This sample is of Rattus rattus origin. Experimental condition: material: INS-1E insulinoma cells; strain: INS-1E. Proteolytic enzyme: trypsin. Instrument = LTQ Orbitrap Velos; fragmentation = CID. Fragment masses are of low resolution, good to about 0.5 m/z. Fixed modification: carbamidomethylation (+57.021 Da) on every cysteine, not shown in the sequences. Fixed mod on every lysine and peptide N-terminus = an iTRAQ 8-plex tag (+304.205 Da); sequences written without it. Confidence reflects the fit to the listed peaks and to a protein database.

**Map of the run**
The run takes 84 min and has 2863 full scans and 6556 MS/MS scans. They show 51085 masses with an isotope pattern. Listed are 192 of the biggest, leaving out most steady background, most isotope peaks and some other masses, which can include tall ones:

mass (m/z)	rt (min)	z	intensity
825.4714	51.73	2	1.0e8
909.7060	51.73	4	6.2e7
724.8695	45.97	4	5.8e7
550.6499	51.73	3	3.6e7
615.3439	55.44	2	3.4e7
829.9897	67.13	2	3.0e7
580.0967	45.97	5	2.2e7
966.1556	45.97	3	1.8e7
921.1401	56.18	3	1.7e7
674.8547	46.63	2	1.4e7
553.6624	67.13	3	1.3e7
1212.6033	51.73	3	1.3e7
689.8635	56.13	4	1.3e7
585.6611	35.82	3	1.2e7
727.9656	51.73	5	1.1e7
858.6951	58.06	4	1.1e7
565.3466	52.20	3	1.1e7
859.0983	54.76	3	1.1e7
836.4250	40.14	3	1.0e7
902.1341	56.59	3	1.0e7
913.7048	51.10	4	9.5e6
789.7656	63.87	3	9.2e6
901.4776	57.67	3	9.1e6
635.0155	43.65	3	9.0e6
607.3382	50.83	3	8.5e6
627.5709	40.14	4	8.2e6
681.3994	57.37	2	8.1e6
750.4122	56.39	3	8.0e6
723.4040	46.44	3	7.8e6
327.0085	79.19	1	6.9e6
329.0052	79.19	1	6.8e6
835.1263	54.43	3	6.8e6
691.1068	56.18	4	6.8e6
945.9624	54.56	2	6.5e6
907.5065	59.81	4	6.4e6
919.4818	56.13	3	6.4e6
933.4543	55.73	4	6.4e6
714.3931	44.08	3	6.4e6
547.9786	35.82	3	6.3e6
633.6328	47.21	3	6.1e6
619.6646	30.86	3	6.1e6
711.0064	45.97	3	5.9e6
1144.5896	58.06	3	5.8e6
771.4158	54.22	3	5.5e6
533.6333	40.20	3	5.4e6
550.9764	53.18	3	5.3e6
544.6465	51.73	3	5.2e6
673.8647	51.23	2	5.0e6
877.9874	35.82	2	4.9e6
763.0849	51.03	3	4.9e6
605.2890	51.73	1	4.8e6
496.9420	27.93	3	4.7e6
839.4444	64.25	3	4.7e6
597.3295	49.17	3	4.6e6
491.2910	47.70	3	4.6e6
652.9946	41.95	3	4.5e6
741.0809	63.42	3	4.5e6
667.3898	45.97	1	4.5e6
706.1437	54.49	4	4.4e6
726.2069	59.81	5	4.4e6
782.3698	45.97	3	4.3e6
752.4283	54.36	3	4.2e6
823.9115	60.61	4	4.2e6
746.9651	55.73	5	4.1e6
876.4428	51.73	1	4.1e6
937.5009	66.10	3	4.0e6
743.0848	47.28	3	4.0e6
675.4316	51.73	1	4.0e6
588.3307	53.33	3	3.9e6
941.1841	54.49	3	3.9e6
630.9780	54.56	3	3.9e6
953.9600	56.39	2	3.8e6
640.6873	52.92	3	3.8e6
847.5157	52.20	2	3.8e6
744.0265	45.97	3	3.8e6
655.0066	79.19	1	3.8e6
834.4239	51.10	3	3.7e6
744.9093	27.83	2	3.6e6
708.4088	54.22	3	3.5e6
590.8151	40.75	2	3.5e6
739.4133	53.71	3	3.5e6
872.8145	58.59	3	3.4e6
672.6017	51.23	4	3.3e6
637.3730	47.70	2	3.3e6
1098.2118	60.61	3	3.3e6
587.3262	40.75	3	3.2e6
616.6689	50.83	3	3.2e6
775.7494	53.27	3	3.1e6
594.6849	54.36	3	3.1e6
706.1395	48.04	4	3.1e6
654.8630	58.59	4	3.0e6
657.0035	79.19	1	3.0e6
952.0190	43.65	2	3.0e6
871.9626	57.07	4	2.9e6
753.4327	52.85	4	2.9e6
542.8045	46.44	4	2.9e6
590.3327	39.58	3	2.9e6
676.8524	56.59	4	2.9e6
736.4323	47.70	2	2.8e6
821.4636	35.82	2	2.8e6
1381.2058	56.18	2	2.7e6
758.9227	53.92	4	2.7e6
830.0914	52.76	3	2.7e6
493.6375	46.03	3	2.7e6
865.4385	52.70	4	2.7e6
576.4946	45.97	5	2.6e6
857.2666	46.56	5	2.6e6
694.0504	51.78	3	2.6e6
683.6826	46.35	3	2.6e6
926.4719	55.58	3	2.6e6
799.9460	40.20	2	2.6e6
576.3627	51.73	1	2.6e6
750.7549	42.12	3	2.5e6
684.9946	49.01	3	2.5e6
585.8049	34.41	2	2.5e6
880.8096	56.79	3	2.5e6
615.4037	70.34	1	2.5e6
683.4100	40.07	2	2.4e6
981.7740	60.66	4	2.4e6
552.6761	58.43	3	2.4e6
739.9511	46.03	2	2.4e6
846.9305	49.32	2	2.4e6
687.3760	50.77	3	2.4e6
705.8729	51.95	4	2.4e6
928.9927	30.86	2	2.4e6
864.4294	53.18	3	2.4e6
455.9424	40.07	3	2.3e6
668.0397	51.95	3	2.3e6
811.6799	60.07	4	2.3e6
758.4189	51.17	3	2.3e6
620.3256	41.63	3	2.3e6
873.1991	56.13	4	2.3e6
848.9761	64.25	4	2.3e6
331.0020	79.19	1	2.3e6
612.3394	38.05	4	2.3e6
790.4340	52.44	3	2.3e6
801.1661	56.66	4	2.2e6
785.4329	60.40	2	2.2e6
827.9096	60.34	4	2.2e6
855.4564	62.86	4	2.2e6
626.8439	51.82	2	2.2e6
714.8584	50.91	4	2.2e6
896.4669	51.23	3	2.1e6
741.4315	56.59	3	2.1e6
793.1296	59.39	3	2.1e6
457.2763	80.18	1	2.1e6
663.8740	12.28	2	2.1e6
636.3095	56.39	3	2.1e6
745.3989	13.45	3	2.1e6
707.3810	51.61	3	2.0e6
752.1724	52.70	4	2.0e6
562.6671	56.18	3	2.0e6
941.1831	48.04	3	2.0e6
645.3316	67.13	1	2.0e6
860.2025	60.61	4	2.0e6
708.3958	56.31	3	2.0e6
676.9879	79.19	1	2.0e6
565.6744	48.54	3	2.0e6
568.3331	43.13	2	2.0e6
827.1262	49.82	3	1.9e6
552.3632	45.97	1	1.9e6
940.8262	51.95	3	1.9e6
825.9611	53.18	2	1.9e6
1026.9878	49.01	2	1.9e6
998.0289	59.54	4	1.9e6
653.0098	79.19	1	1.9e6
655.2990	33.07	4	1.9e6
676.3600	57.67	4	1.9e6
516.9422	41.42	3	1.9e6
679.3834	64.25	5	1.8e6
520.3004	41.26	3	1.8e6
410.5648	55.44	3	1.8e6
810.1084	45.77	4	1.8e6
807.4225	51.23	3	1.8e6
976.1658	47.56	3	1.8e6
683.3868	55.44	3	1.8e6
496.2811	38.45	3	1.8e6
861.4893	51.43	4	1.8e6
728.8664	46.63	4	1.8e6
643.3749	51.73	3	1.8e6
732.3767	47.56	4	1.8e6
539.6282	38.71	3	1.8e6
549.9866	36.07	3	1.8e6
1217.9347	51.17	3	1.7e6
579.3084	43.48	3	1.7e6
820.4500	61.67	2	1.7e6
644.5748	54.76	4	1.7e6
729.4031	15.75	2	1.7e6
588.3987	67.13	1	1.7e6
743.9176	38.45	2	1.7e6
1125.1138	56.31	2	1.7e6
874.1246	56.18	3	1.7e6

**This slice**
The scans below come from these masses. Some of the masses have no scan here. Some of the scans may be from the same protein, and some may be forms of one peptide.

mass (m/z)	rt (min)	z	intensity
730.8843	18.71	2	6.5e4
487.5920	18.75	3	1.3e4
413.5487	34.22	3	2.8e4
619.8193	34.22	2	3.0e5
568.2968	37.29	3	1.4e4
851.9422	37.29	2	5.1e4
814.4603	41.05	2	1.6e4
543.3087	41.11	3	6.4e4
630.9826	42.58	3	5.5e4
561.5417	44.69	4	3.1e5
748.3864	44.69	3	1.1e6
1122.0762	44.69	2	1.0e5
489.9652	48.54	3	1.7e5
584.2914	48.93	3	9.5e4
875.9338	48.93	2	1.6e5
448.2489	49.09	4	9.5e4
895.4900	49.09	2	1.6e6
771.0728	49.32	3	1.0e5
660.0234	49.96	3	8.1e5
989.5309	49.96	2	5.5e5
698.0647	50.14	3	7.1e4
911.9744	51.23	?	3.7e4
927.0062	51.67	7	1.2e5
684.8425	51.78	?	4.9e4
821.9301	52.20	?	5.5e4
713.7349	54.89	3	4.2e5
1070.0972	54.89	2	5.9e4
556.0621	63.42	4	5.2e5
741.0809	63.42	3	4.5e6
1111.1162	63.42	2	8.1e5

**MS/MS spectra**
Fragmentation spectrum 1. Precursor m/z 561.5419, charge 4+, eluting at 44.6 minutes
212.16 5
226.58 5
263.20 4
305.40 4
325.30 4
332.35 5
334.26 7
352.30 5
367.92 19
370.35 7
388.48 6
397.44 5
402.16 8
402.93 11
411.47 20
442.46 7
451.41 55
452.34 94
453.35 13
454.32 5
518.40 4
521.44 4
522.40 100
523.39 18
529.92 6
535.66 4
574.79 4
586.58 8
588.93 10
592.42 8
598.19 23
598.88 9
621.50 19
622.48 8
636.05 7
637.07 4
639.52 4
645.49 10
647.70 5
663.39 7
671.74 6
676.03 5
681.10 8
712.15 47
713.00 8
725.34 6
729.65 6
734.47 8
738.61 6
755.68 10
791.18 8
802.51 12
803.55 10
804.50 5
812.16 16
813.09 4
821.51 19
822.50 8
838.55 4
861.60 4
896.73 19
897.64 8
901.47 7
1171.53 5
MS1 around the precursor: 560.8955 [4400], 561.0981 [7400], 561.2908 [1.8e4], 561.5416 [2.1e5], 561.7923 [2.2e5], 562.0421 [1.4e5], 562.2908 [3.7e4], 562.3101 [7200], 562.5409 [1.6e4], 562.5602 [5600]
Best candidate: M[Oxidation]PNASPEELADM[Oxidation]VAK
Estimated probability: 0.99
Peaks accounted for:
y1: 451.41
y2: 522.40
y3: 621.50
y5 2+: 442.46
y8 2+: 598.88
y10 2+: 712.15
y11 2+: 755.68
y12 2+: 791.18
y14 2+: 896.73
b1: 452.34
b4: 734.47
b4 2+: 367.92
b5: 821.51
b5 2+: 411.47
b8 2+: 588.93
b10 2+: 681.10
b11 2+: 738.61
b12 2+: 812.16
b13 2+: 861.60
b6-NH3: 901.47
a2: 521.44
b9 2+ or b3-H2O: 645.49
b1 isotope: 453.35
y2 isotope: 523.39
y3 isotope: 622.48
b5 isotope: 822.50

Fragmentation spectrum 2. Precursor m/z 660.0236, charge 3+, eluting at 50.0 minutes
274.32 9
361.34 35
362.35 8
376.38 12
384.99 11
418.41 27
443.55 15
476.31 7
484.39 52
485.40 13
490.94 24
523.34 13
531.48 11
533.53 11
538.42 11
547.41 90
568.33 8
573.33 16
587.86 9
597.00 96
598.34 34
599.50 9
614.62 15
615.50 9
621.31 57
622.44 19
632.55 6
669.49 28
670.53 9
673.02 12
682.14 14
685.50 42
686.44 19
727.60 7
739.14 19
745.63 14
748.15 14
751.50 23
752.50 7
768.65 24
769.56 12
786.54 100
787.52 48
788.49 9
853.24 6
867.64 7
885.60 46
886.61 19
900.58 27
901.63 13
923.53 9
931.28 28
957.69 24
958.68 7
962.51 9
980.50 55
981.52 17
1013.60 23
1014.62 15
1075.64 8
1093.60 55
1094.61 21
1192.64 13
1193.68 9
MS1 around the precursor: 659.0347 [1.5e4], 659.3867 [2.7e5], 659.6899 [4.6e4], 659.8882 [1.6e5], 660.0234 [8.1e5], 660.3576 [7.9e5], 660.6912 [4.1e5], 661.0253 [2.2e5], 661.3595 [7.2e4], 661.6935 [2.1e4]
Best candidate: AM[Oxidation]VEN[Deamidated]GGLVTSNPLRV
Estimated probability: 0.95
Peaks accounted for:
y2: 274.32
y4: 484.39
y5: 598.34
y6: 685.50
y7: 786.54
y8: 885.60
y8 2+: 443.55
y12 2+: 614.62
b1: 376.38
b2: 523.34
b4: 751.50
b6: 923.53
b7: 980.50
b8: 1093.60
b8 2+: 547.41
b9: 1192.64
b9 2+: 597.00
b12 2+: 748.15
b14 2+: 853.24
b15 2+: 931.28
y8-H2O: 867.64
b7-H2O: 962.51
b8-H2O: 1075.64
b8-H2O 2+: 538.42
b9-H2O 2+: 587.86
b11-H2O 2+: 682.14
b12-H2O 2+: 739.14
y9-H2O 2+ or b7 2+: 490.94
y4 isotope: 485.40
y5 isotope: 599.50
y6 isotope: 686.44
b4 isotope: 752.50
y7 isotope: 787.52
y8 isotope: 886.61
b7 isotope: 981.52
b8 isotope: 1094.61
b9 isotope: 1193.68

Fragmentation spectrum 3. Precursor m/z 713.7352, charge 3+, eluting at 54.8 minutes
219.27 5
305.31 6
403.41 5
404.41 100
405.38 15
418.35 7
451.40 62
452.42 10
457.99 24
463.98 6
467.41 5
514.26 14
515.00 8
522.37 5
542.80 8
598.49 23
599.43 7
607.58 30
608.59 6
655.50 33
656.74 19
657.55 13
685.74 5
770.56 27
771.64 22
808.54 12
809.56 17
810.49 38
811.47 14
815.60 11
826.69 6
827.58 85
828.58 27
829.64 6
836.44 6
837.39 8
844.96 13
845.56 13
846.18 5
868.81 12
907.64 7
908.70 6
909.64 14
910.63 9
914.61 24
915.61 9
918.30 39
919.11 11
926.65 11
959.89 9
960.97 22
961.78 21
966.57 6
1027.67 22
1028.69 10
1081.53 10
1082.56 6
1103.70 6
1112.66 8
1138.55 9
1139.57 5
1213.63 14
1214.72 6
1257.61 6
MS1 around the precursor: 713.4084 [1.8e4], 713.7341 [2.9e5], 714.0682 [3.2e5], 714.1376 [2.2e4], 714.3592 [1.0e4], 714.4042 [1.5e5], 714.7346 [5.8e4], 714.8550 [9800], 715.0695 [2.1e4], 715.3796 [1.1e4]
Best candidate: VPAENVLGEVGDGFK
Estimated probability: 0.99
Peaks accounted for:
y1: 451.40
y2: 598.49
y3: 655.50
y4: 770.56
y5: 827.58
y6: 926.65
y6 2+: 463.98
y8: 1112.66
y14 2+: 868.81
b1: 404.41
b5: 815.60
b6: 914.61
b6 2+: 457.99
b7: 1027.67
b7 2+: 514.26
b8 2+: 542.80
b9: 1213.63
b9 2+: 607.58
b11 2+: 685.74
b14 2+: 844.96
y5-H2O: 809.56
y5-NH3: 810.49
y6-NH3: 909.64
b1 isotope: 405.38
y1 isotope: 452.42
y2 isotope: 599.43
y5-NH3 isotope: 811.47
y5 isotope: 828.58
y6-NH3 isotope: 910.63
b6 isotope: 915.61
b7 isotope: 1028.69
b9 isotope: 1214.72

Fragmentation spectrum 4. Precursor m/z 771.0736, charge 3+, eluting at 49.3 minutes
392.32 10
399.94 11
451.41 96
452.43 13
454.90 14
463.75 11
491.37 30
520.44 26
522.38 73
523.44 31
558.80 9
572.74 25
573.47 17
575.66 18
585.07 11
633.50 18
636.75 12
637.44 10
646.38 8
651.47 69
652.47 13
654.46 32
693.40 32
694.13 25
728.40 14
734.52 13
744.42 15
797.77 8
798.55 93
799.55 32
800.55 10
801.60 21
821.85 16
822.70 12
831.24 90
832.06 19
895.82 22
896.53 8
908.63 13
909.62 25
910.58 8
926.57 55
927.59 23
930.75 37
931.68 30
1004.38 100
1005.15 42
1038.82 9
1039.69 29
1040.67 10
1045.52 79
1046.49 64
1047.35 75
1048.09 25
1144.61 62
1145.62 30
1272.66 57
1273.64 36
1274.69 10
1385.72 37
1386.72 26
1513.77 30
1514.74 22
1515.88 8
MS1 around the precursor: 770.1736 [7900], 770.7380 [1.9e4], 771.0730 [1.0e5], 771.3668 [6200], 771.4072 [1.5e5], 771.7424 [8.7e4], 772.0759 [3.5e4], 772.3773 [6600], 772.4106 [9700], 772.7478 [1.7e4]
Best candidate: SVYFEDVQLQM[Oxidation]EAK
Estimated probability: 0.99
Peaks accounted for:
y1: 451.41
y2: 522.38
y3: 651.47
y4: 798.55
y4 2+: 399.94
y5: 926.57
y5 2+: 463.75
y6: 1039.69
y6 2+: 520.44
b1: 392.32
b2: 491.37
b3: 654.46
b4: 801.60
b6: 1045.52
b7: 1144.61
b7 2+: 572.74
b8: 1272.66
b8 2+: 636.75
b9: 1385.72
b9 2+: 693.40
b10: 1513.77
b11 2+: 831.24
b12 2+: 895.82
y5-H2O: 908.63
y5-NH3: 909.62
b13 2+ or b5: 930.75
y1 isotope: 452.43
y2 isotope: 523.44
y3 isotope: 652.47
y4 isotope: 799.55
y5-NH3 isotope: 910.58
y5 isotope: 927.59
y6 isotope: 1040.67
b6 isotope: 1046.49
b7 isotope: 1145.62
b8 isotope: 1273.64
b9 isotope: 1386.72
b10 isotope: 1514.74

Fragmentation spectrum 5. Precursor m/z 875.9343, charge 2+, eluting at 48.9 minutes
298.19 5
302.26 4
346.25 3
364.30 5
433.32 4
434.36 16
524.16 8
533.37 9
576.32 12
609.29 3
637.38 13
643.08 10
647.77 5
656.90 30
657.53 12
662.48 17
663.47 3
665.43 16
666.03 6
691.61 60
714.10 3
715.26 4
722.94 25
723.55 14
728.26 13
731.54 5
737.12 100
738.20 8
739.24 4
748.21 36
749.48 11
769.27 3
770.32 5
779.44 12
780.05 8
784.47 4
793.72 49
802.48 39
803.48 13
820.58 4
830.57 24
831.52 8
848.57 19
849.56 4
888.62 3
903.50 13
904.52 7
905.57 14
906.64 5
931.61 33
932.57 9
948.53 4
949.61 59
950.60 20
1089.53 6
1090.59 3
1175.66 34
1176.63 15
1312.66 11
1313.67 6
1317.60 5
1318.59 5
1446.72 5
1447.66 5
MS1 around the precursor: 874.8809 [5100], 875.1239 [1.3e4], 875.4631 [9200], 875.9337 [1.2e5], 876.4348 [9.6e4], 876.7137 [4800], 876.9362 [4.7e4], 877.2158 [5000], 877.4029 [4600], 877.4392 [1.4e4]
Best candidate: EVESVTPEHCIF
Estimated probability: 0.99
Peaks accounted for:
y4: 576.32
y6: 802.48
y7: 903.50
y9: 1089.53
y11: 1317.60
b1: 434.36
b2: 533.37
b3: 662.48
b4: 749.48
b5: 848.57
b6: 949.61
b8: 1175.66
b9: 1312.66
b9 2+: 656.90
b10 2+: 737.12
b11 2+: 793.72
y6-H2O: 784.47
b4-H2O: 731.54
b5-H2O: 830.57
b6-H2O: 931.61
a5: 820.58
b3 isotope: 663.47
y6 isotope: 803.48
b5 isotope: 849.56
y7 isotope: 904.52
b6-H2O isotope: 932.57
b6 isotope: 950.60
y9 isotope: 1090.59
b8 isotope: 1176.63
b9 isotope: 1313.67
y11 isotope: 1318.59

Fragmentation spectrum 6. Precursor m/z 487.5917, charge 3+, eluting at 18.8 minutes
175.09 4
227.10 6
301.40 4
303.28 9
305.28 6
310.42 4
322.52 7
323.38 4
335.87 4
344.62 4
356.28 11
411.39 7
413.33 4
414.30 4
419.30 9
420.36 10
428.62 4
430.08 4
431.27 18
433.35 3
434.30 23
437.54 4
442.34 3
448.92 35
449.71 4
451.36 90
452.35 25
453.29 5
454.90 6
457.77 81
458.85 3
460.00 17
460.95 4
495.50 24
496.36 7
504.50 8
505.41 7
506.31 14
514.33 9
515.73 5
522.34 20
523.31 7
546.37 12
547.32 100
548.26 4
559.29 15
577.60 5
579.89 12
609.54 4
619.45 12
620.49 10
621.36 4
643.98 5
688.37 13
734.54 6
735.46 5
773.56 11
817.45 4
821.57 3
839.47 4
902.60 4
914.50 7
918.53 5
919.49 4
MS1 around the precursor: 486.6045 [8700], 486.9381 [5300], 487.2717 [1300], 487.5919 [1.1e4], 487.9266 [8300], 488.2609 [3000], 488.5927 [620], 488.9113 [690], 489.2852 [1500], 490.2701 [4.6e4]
Best candidate: ELPEEQQQR
Estimated probability: 0.99
Peaks accounted for:
y1: 175.09
y2: 303.28
y3: 431.27
y4: 559.29
y5: 688.37
y6: 817.45
y7: 914.50
y7 2+: 457.77
y8 2+: 514.33
b1: 434.30
b2: 547.32
b4: 773.56
b5: 902.60
b7 2+: 579.89
b8 2+: 643.98
y7-H2O 2+: 448.92
b2 isotope: 548.26

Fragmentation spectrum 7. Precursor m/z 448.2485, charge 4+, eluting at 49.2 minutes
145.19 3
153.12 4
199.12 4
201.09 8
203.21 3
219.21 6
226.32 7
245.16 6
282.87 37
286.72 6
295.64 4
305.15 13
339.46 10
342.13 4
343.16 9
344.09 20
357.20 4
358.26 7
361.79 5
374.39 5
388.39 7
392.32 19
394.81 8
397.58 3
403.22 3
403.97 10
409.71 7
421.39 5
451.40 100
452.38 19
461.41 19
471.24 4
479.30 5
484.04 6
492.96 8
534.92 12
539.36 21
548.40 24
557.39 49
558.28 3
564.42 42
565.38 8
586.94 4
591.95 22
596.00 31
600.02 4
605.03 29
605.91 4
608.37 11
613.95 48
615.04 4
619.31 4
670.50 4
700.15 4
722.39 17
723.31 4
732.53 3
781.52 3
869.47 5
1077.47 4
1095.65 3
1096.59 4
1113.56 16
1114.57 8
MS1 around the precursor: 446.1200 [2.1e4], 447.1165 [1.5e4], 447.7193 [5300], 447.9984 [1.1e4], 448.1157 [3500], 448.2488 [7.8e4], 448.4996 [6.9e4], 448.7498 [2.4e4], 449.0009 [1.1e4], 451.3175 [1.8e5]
Best candidate: SSENFDELLK
Estimated probability: 0.99
Peaks accounted for:
y1: 451.40
y1 2+: 226.32
y2: 564.42
y2 2+: 282.87
y3 2+: 339.46
y4 2+: 403.97
y6 2+: 534.92
y7 2+: 591.95
y9 2+: 700.15
b1: 392.32
b2: 479.30
b3: 608.37
b4: 722.39
b5: 869.47
b6 2+: 492.96
b7: 1113.56
b7 2+: 557.39
b8 2+: 613.95
b9 2+: 670.50
b7-H2O 2+: 548.40
b8-H2O 2+: 605.03
y5 2+ or b2-H2O: 461.41
y1 isotope: 452.38
y2 isotope: 565.38
b4 isotope: 723.31
b7 isotope: 1114.57

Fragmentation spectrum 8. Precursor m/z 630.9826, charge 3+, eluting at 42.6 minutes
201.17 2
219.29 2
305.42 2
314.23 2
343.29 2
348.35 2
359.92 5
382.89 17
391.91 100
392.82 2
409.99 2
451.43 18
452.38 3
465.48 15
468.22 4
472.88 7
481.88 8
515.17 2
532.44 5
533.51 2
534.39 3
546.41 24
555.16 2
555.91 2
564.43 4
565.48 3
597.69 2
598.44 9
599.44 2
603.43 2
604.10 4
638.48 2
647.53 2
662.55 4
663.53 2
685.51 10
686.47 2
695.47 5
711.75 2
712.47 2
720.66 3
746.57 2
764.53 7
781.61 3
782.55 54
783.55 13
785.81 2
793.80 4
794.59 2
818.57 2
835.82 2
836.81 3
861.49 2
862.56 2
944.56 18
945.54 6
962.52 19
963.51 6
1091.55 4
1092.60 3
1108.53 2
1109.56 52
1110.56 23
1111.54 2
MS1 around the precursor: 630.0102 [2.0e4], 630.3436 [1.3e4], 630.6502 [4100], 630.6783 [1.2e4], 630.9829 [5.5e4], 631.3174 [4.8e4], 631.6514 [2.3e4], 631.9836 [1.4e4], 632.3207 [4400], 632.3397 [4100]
Best candidate: YYDDTFPSM[Oxidation]K
Estimated probability: 0.99
Peaks accounted for:
y1: 451.43
y2: 598.44
y3: 685.51
y4: 782.55
y4 2+: 391.91
y5 2+: 465.48
b1: 468.22
b4: 861.49
b5: 962.52
b5 2+: 481.88
b6: 1109.56
b7 2+: 604.10
y4-H2O: 764.53
y7-H2O 2+: 564.43
b5-H2O: 944.56
b5-H2O 2+: 472.88
b6-H2O: 1091.55
b6-H2O 2+: 546.41
b8-H2O 2+: 638.48
a2: 603.43
y1 isotope: 452.38
y2 isotope: 599.44
y3 isotope: 686.47
y4 isotope: 783.55
b5-H2O isotope: 945.54
b5 isotope: 963.51
b6-H2O isotope: 1092.60
b6 isotope: 1110.56

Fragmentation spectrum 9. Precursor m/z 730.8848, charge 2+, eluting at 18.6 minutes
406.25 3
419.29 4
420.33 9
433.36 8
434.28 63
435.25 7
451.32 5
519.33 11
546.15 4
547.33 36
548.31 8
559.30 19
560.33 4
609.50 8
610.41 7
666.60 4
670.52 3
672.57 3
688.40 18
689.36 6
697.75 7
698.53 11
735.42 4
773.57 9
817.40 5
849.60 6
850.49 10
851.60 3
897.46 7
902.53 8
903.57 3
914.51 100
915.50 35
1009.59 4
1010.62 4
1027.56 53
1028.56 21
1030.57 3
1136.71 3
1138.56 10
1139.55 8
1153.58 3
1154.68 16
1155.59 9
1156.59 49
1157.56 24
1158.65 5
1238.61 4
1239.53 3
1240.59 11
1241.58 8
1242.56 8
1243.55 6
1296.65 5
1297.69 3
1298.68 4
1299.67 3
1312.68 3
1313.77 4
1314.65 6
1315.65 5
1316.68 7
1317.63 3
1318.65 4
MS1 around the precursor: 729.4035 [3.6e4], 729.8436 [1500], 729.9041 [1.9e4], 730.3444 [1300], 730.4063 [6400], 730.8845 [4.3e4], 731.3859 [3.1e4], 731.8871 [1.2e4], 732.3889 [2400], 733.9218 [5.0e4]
The same neutral mass as scan 6, at another charge and at about the same time. Shared peaks include that scan's b1, b2, b4, b5, y4, y5, y6 and y7.
Best candidate: ELPEEQQQR
Estimated probability: 0.99
Peaks accounted for:
y4: 559.30
y5: 688.40
y6: 817.40
y7: 914.51
y8: 1027.56
b1: 434.28
b2: 547.33
b4: 773.57
b5: 902.53
b6: 1030.57
b7: 1158.65
y7-NH3: 897.46
y8-H2O: 1009.59
y8-NH3: 1010.62
a1: 406.25
a2: 519.33
b1 isotope: 435.25
b2 isotope: 548.31
y4 isotope: 560.33
y5 isotope: 689.36
b5 isotope: 903.57
y7 isotope: 915.50
y8 isotope: 1028.56

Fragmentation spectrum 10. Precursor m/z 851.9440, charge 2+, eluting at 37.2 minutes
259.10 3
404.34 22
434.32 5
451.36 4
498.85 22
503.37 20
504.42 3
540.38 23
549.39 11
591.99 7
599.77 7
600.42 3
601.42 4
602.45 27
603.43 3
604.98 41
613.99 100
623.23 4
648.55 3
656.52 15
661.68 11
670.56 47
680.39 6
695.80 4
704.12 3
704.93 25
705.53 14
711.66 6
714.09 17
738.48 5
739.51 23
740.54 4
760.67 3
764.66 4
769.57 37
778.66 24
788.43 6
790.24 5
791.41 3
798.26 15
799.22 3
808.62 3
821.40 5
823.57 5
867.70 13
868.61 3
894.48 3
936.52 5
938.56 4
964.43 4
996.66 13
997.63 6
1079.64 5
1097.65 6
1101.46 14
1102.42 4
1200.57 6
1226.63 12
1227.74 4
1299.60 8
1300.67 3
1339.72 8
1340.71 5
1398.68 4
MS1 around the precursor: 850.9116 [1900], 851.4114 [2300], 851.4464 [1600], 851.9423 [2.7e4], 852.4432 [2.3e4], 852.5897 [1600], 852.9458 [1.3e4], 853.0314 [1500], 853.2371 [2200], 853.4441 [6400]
Best candidate: VVVHQETEISEE
Estimated probability: 0.99
Peaks accounted for:
y8: 964.43
y9: 1101.46
y10: 1200.57
y11: 1299.60
b1: 404.34
b2: 503.37
b3: 602.45
b4: 739.51
b5: 867.70
b6: 996.66
b6 2+: 498.85
b7: 1097.65
b7 2+: 549.39
b8: 1226.63
b8 2+: 613.99
b9: 1339.72
b9 2+: 670.56
b10 2+: 714.09
b11 2+: 778.66
y2-H2O: 259.10
b7-H2O: 1079.64
b7-H2O 2+: 540.38
b8-H2O 2+: 604.98
b10-H2O 2+: 704.93
b11-H2O 2+: 769.57
b2 isotope: 504.42
b3 isotope: 603.43
b4 isotope: 740.54
b5 isotope: 868.61
b6 isotope: 997.63
y9 isotope: 1102.42
b8 isotope: 1227.74
y11 isotope: 1300.67
b9 isotope: 1340.71

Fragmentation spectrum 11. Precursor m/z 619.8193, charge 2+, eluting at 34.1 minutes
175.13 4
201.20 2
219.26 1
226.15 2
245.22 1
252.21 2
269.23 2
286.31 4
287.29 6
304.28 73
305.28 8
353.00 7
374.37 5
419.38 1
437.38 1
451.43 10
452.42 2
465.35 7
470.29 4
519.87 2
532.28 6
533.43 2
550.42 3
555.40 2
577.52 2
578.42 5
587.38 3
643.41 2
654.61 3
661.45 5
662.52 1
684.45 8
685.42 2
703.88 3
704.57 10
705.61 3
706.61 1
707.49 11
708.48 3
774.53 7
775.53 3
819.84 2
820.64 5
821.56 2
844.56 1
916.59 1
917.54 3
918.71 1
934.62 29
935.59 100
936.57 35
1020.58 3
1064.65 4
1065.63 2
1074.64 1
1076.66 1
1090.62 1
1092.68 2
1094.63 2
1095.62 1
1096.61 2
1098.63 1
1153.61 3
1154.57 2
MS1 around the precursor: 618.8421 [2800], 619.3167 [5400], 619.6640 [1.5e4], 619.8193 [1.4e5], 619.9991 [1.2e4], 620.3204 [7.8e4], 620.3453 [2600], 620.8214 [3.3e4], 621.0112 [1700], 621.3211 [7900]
Best candidate: CIELDER
Estimated probability: 0.99
Peaks accounted for:
y1: 175.13
y2: 304.28
y4: 532.28
y5: 661.45
y6: 774.53
b1: 465.35
b2: 578.42
b3: 707.49
b4: 820.64
b5: 935.59
b6: 1064.65
y2-H2O: 286.31
y2-NH3: 287.29
b5-H2O: 917.54
a2: 550.42
y4 isotope: 533.43
y5 isotope: 662.52
b3 isotope: 708.48
y6 isotope: 775.53
b4 isotope: 821.56
b5-H2O isotope: 918.71
b5 isotope: 936.57
b6 isotope: 1065.63

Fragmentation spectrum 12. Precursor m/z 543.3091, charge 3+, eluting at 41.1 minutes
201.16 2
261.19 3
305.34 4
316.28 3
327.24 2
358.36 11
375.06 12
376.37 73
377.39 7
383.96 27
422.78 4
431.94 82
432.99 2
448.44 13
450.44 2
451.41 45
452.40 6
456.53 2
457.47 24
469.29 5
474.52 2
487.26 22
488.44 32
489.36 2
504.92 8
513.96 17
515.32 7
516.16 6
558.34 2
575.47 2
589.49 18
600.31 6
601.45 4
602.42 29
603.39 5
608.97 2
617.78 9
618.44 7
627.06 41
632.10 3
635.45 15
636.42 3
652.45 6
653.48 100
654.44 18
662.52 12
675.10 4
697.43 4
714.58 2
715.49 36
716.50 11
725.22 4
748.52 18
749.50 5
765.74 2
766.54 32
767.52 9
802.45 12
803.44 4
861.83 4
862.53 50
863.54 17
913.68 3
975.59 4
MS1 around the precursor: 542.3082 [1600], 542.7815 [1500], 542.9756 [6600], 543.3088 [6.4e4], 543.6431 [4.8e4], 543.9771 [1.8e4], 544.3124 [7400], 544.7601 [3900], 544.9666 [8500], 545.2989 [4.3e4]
Best candidate: APEIM[Oxidation]LN[Deamidated]SK
Estimated probability: 0.98
Peaks accounted for:
y1: 451.41
y3: 653.48
y3 2+: 327.24
y4: 766.54
y4 2+: 383.96
y5: 913.68
y5 2+: 457.47
y6 2+: 513.96
y8 2+: 627.06
b1: 376.37
b3: 602.42
b4: 715.49
b4 2+: 358.36
b5: 862.53
b5 2+: 431.94
b6: 975.59
b6 2+: 488.44
b8 2+: 589.49
y3-H2O: 635.45
y4-H2O: 748.52
y5-H2O 2+: 448.44
y6-H2O 2+: 504.92
b5-H2O 2+: 422.78
b1 isotope: 377.39
y1 isotope: 452.40
b3 isotope: 603.39
y3 isotope: 654.44
b4 isotope: 716.50
y4 isotope: 767.52
b5 isotope: 863.54

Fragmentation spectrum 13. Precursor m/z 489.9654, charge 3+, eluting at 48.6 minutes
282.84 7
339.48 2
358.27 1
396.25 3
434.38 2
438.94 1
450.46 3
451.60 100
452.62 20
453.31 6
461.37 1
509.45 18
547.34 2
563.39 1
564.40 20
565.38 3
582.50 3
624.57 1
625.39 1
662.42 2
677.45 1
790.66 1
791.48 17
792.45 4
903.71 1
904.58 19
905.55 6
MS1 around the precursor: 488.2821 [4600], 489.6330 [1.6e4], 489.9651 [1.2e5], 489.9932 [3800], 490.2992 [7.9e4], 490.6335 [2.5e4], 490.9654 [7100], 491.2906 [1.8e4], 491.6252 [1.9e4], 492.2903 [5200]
Best candidate: EIDELIK
Estimated probability: 0.40
Next best: ELDELLK (0.40); ELDEIIK (0.10); ELEDLLK (0.05)
Fragments explained for the first candidate:
y1: 451.60
y2: 564.40
y2 2+: 282.84
b4: 791.48
b4 2+: 396.25
b5: 904.58
b6 2+: 509.45
y1 isotope: 452.62
y2 isotope: 565.38
b4 isotope: 792.45
b5 isotope: 905.55

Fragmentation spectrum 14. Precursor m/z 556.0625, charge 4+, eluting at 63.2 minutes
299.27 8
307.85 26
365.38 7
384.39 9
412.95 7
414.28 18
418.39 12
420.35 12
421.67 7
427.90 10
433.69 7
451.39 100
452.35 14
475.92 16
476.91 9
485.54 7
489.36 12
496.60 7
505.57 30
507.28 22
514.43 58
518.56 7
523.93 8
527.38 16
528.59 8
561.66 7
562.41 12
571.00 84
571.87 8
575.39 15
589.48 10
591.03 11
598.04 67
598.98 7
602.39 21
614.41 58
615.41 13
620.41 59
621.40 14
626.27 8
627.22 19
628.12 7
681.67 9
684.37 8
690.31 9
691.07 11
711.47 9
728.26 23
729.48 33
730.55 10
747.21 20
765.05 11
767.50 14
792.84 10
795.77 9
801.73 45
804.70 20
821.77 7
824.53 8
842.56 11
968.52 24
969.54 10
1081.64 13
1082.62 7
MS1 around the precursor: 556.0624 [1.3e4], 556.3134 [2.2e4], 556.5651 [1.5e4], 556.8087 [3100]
Best candidate: DSIFSNLIGQLDYK
Estimated probability: 0.99
Peaks accounted for:
y1: 451.39
y2: 614.41
y2 2+: 307.85
y3: 729.48
y3 2+: 365.38
y4: 842.56
y6 2+: 514.43
y7 2+: 571.00
y9 2+: 684.37
y10 2+: 728.26
y11 2+: 801.73
b1: 420.35
b2: 507.28
b3: 620.41
b4: 767.50
b6: 968.52
b7: 1081.64
b8 2+: 598.04
b11 2+: 747.21
b12 2+: 804.70
y3-H2O: 711.47
y4-H2O: 824.53
b2-H2O: 489.36
b3-H2O: 602.39
y1 isotope: 452.35
y2 isotope: 615.41
b3 isotope: 621.40
y3 isotope: 730.55
b6 isotope: 969.54
b7 isotope: 1082.62

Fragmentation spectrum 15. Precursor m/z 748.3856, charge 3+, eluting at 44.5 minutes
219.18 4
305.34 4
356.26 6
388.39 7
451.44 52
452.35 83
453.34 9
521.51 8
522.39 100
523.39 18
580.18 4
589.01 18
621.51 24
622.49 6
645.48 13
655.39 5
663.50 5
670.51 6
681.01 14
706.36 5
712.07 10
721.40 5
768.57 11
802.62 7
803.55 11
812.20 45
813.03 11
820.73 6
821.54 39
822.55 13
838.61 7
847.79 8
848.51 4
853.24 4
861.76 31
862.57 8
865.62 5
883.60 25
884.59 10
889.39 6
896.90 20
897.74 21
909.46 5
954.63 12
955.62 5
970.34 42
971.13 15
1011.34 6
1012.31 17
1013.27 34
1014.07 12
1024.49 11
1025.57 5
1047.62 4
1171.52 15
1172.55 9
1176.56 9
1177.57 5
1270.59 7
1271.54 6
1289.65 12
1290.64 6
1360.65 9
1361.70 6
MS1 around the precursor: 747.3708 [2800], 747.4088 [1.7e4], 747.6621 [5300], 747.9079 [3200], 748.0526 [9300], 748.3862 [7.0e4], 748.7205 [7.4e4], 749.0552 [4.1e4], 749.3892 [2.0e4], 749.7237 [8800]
Same neutral mass as scan 1, in a different charge state and at about the same time. Shared peaks include that scan's b8 2+, b10 2+, b12 2+, b13 2+, y1, y2, y3 and y10 2+.
Best candidate: M[Oxidation]PNASPEELADM[Oxidation]VAK
Estimated probability: 0.99
Peaks accounted for:
y1: 451.44
y2: 522.39
y3: 621.51
y4: 768.57
y5: 883.60
y6: 954.63
y10 2+: 712.07
y13 2+: 847.79
b1: 452.35
b5: 821.54
b7: 1047.62
b8: 1176.56
b8 2+: 589.01
b9: 1289.65
b10: 1360.65
b10 2+: 681.01
b12 2+: 812.20
b13 2+: 861.76
y5-H2O: 865.62
a2: 521.51
b9 2+ or b3-H2O: 645.48
y14 2+ or b14 2+: 896.90
b1 isotope: 453.34
y2 isotope: 523.39
y3 isotope: 622.49
b5 isotope: 822.55
y5 isotope: 884.59
y6 isotope: 955.62
b8 isotope: 1177.57
b9 isotope: 1290.64
b10 isotope: 1361.70

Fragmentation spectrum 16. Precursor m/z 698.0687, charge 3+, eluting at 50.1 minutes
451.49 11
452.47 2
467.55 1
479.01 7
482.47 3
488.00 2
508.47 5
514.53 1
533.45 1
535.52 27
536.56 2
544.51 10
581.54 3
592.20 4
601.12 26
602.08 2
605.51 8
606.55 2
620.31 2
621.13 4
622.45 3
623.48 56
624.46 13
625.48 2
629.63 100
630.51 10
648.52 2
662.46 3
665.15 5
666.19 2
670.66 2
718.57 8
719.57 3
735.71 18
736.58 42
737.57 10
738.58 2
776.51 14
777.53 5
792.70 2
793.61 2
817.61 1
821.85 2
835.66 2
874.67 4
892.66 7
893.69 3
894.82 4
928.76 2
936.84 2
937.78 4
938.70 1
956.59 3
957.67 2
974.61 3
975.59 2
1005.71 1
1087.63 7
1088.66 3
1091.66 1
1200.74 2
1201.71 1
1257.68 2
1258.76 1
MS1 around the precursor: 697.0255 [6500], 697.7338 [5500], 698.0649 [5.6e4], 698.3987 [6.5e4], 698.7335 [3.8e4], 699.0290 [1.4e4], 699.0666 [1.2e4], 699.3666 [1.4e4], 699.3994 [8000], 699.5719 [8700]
Best candidate: NNENPTLLGVLN[Deamidated]GK
Estimated probability: 0.98
Peaks accounted for:
y1: 451.49
y2: 508.47
y3: 623.48
y4: 736.58
y5: 835.66
y6: 892.66
y7: 1005.71
b3: 662.46
b4: 776.51
b6: 974.61
b7: 1087.63
b7 2+: 544.51
b8: 1200.74
b8 2+: 601.12
b9: 1257.68
b9 2+: 629.63
b11 2+: 735.71
y3-H2O: 605.51
y4-H2O: 718.57
y6-H2O: 874.67
b6-H2O: 956.59
b7-H2O 2+: 535.52
y1 isotope: 452.47
y3-H2O isotope: 606.55
y3 isotope: 624.46
y4 isotope: 737.57
b4 isotope: 777.53
y6 isotope: 893.69
b6-H2O isotope: 957.67
b6 isotope: 975.59
b7 isotope: 1088.66
b8 isotope: 1201.71
b9 isotope: 1258.76

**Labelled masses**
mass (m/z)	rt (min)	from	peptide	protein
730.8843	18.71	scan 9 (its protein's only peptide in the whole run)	ELPEEQQQR	Ppp6r1 (rests on one peptide)
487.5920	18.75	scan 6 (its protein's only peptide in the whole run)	ELPEEQQQR	Ppp6r1 (rests on one peptide)
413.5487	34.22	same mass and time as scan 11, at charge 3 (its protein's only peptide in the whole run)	CIELDER	Cops3 (rests on one peptide)
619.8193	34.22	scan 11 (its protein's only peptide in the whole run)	CIELDER	Cops3 (rests on one peptide)
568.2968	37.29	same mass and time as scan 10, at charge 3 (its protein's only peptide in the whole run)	VVVHQETEISEE	Epb41 (rests on one peptide)
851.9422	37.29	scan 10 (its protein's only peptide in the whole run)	VVVHQETEISEE	Epb41 (rests on one peptide)
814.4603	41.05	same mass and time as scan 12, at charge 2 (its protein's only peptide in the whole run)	APEIM[Oxidation]LN[Deamidated]SK	Mapk1 (or a close relative) (rests on one peptide)
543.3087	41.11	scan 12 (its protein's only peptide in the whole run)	APEIM[Oxidation]LN[Deamidated]SK	Mapk1 (or a close relative) (rests on one peptide)
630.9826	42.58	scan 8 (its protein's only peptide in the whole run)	YYDDTFPSM[Oxidation]K	Copz2 (rests on one peptide)
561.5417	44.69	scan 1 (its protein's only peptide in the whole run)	M[Oxidation]PNASPEELADM[Oxidation]VAK	Gc (rests on one peptide)
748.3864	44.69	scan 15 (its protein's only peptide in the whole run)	M[Oxidation]PNASPEELADM[Oxidation]VAK	Gc (rests on one peptide)
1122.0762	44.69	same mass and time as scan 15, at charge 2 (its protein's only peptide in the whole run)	M[Oxidation]PNASPEELADM[Oxidation]VAK	Gc (rests on one peptide)
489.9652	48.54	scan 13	EIDELIK (I or L uncertain)	Sbds
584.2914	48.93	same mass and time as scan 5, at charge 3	EVESVTPEHCIF	Hadha
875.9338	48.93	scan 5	EVESVTPEHCIF	Hadha
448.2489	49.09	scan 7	SSENFDELLK	Crabp1
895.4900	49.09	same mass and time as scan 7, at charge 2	SSENFDELLK	Crabp1
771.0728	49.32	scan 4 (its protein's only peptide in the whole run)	SVYFEDVQLQM[Oxidation]EAK	Eef2k (rests on one peptide)
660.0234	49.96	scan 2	AM[Oxidation]VEN[Deamidated]GGLVTSNPLRV	Acadvl
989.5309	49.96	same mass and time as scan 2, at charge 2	AM[Oxidation]VEN[Deamidated]GGLVTSNPLRV	Acadvl
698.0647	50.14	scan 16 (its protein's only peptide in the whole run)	NNENPTLLGVLN[Deamidated]GK	Agpat4 (rests on one peptide)
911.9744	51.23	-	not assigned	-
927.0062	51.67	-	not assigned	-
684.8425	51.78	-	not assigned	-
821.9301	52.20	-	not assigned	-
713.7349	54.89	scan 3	VPAENVLGEVGDGFK	Acadvl
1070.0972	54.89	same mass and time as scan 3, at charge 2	VPAENVLGEVGDGFK	Acadvl
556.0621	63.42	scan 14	DSIFSNLIGQLDYK	Hadha
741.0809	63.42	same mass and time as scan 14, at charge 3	DSIFSNLIGQLDYK	Hadha
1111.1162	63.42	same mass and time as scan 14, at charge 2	DSIFSNLIGQLDYK	Hadha

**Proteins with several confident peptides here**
- Scans 2 and 3: 2 peptides of Very long-chain specific acyl-CoA dehydrogenase, mitochondrial (Acadvl, P45953, Rattus norvegicus). These scans cover residues 317-331 and 640-655 of its 655 residues.
- Scans 5 and 14: 2 peptides of Trifunctional enzyme subunit alpha, mitochondrial (Hadha, Q64428, Rattus norvegicus). These scans cover residues 423-436 and 461-472 of its 763 residues.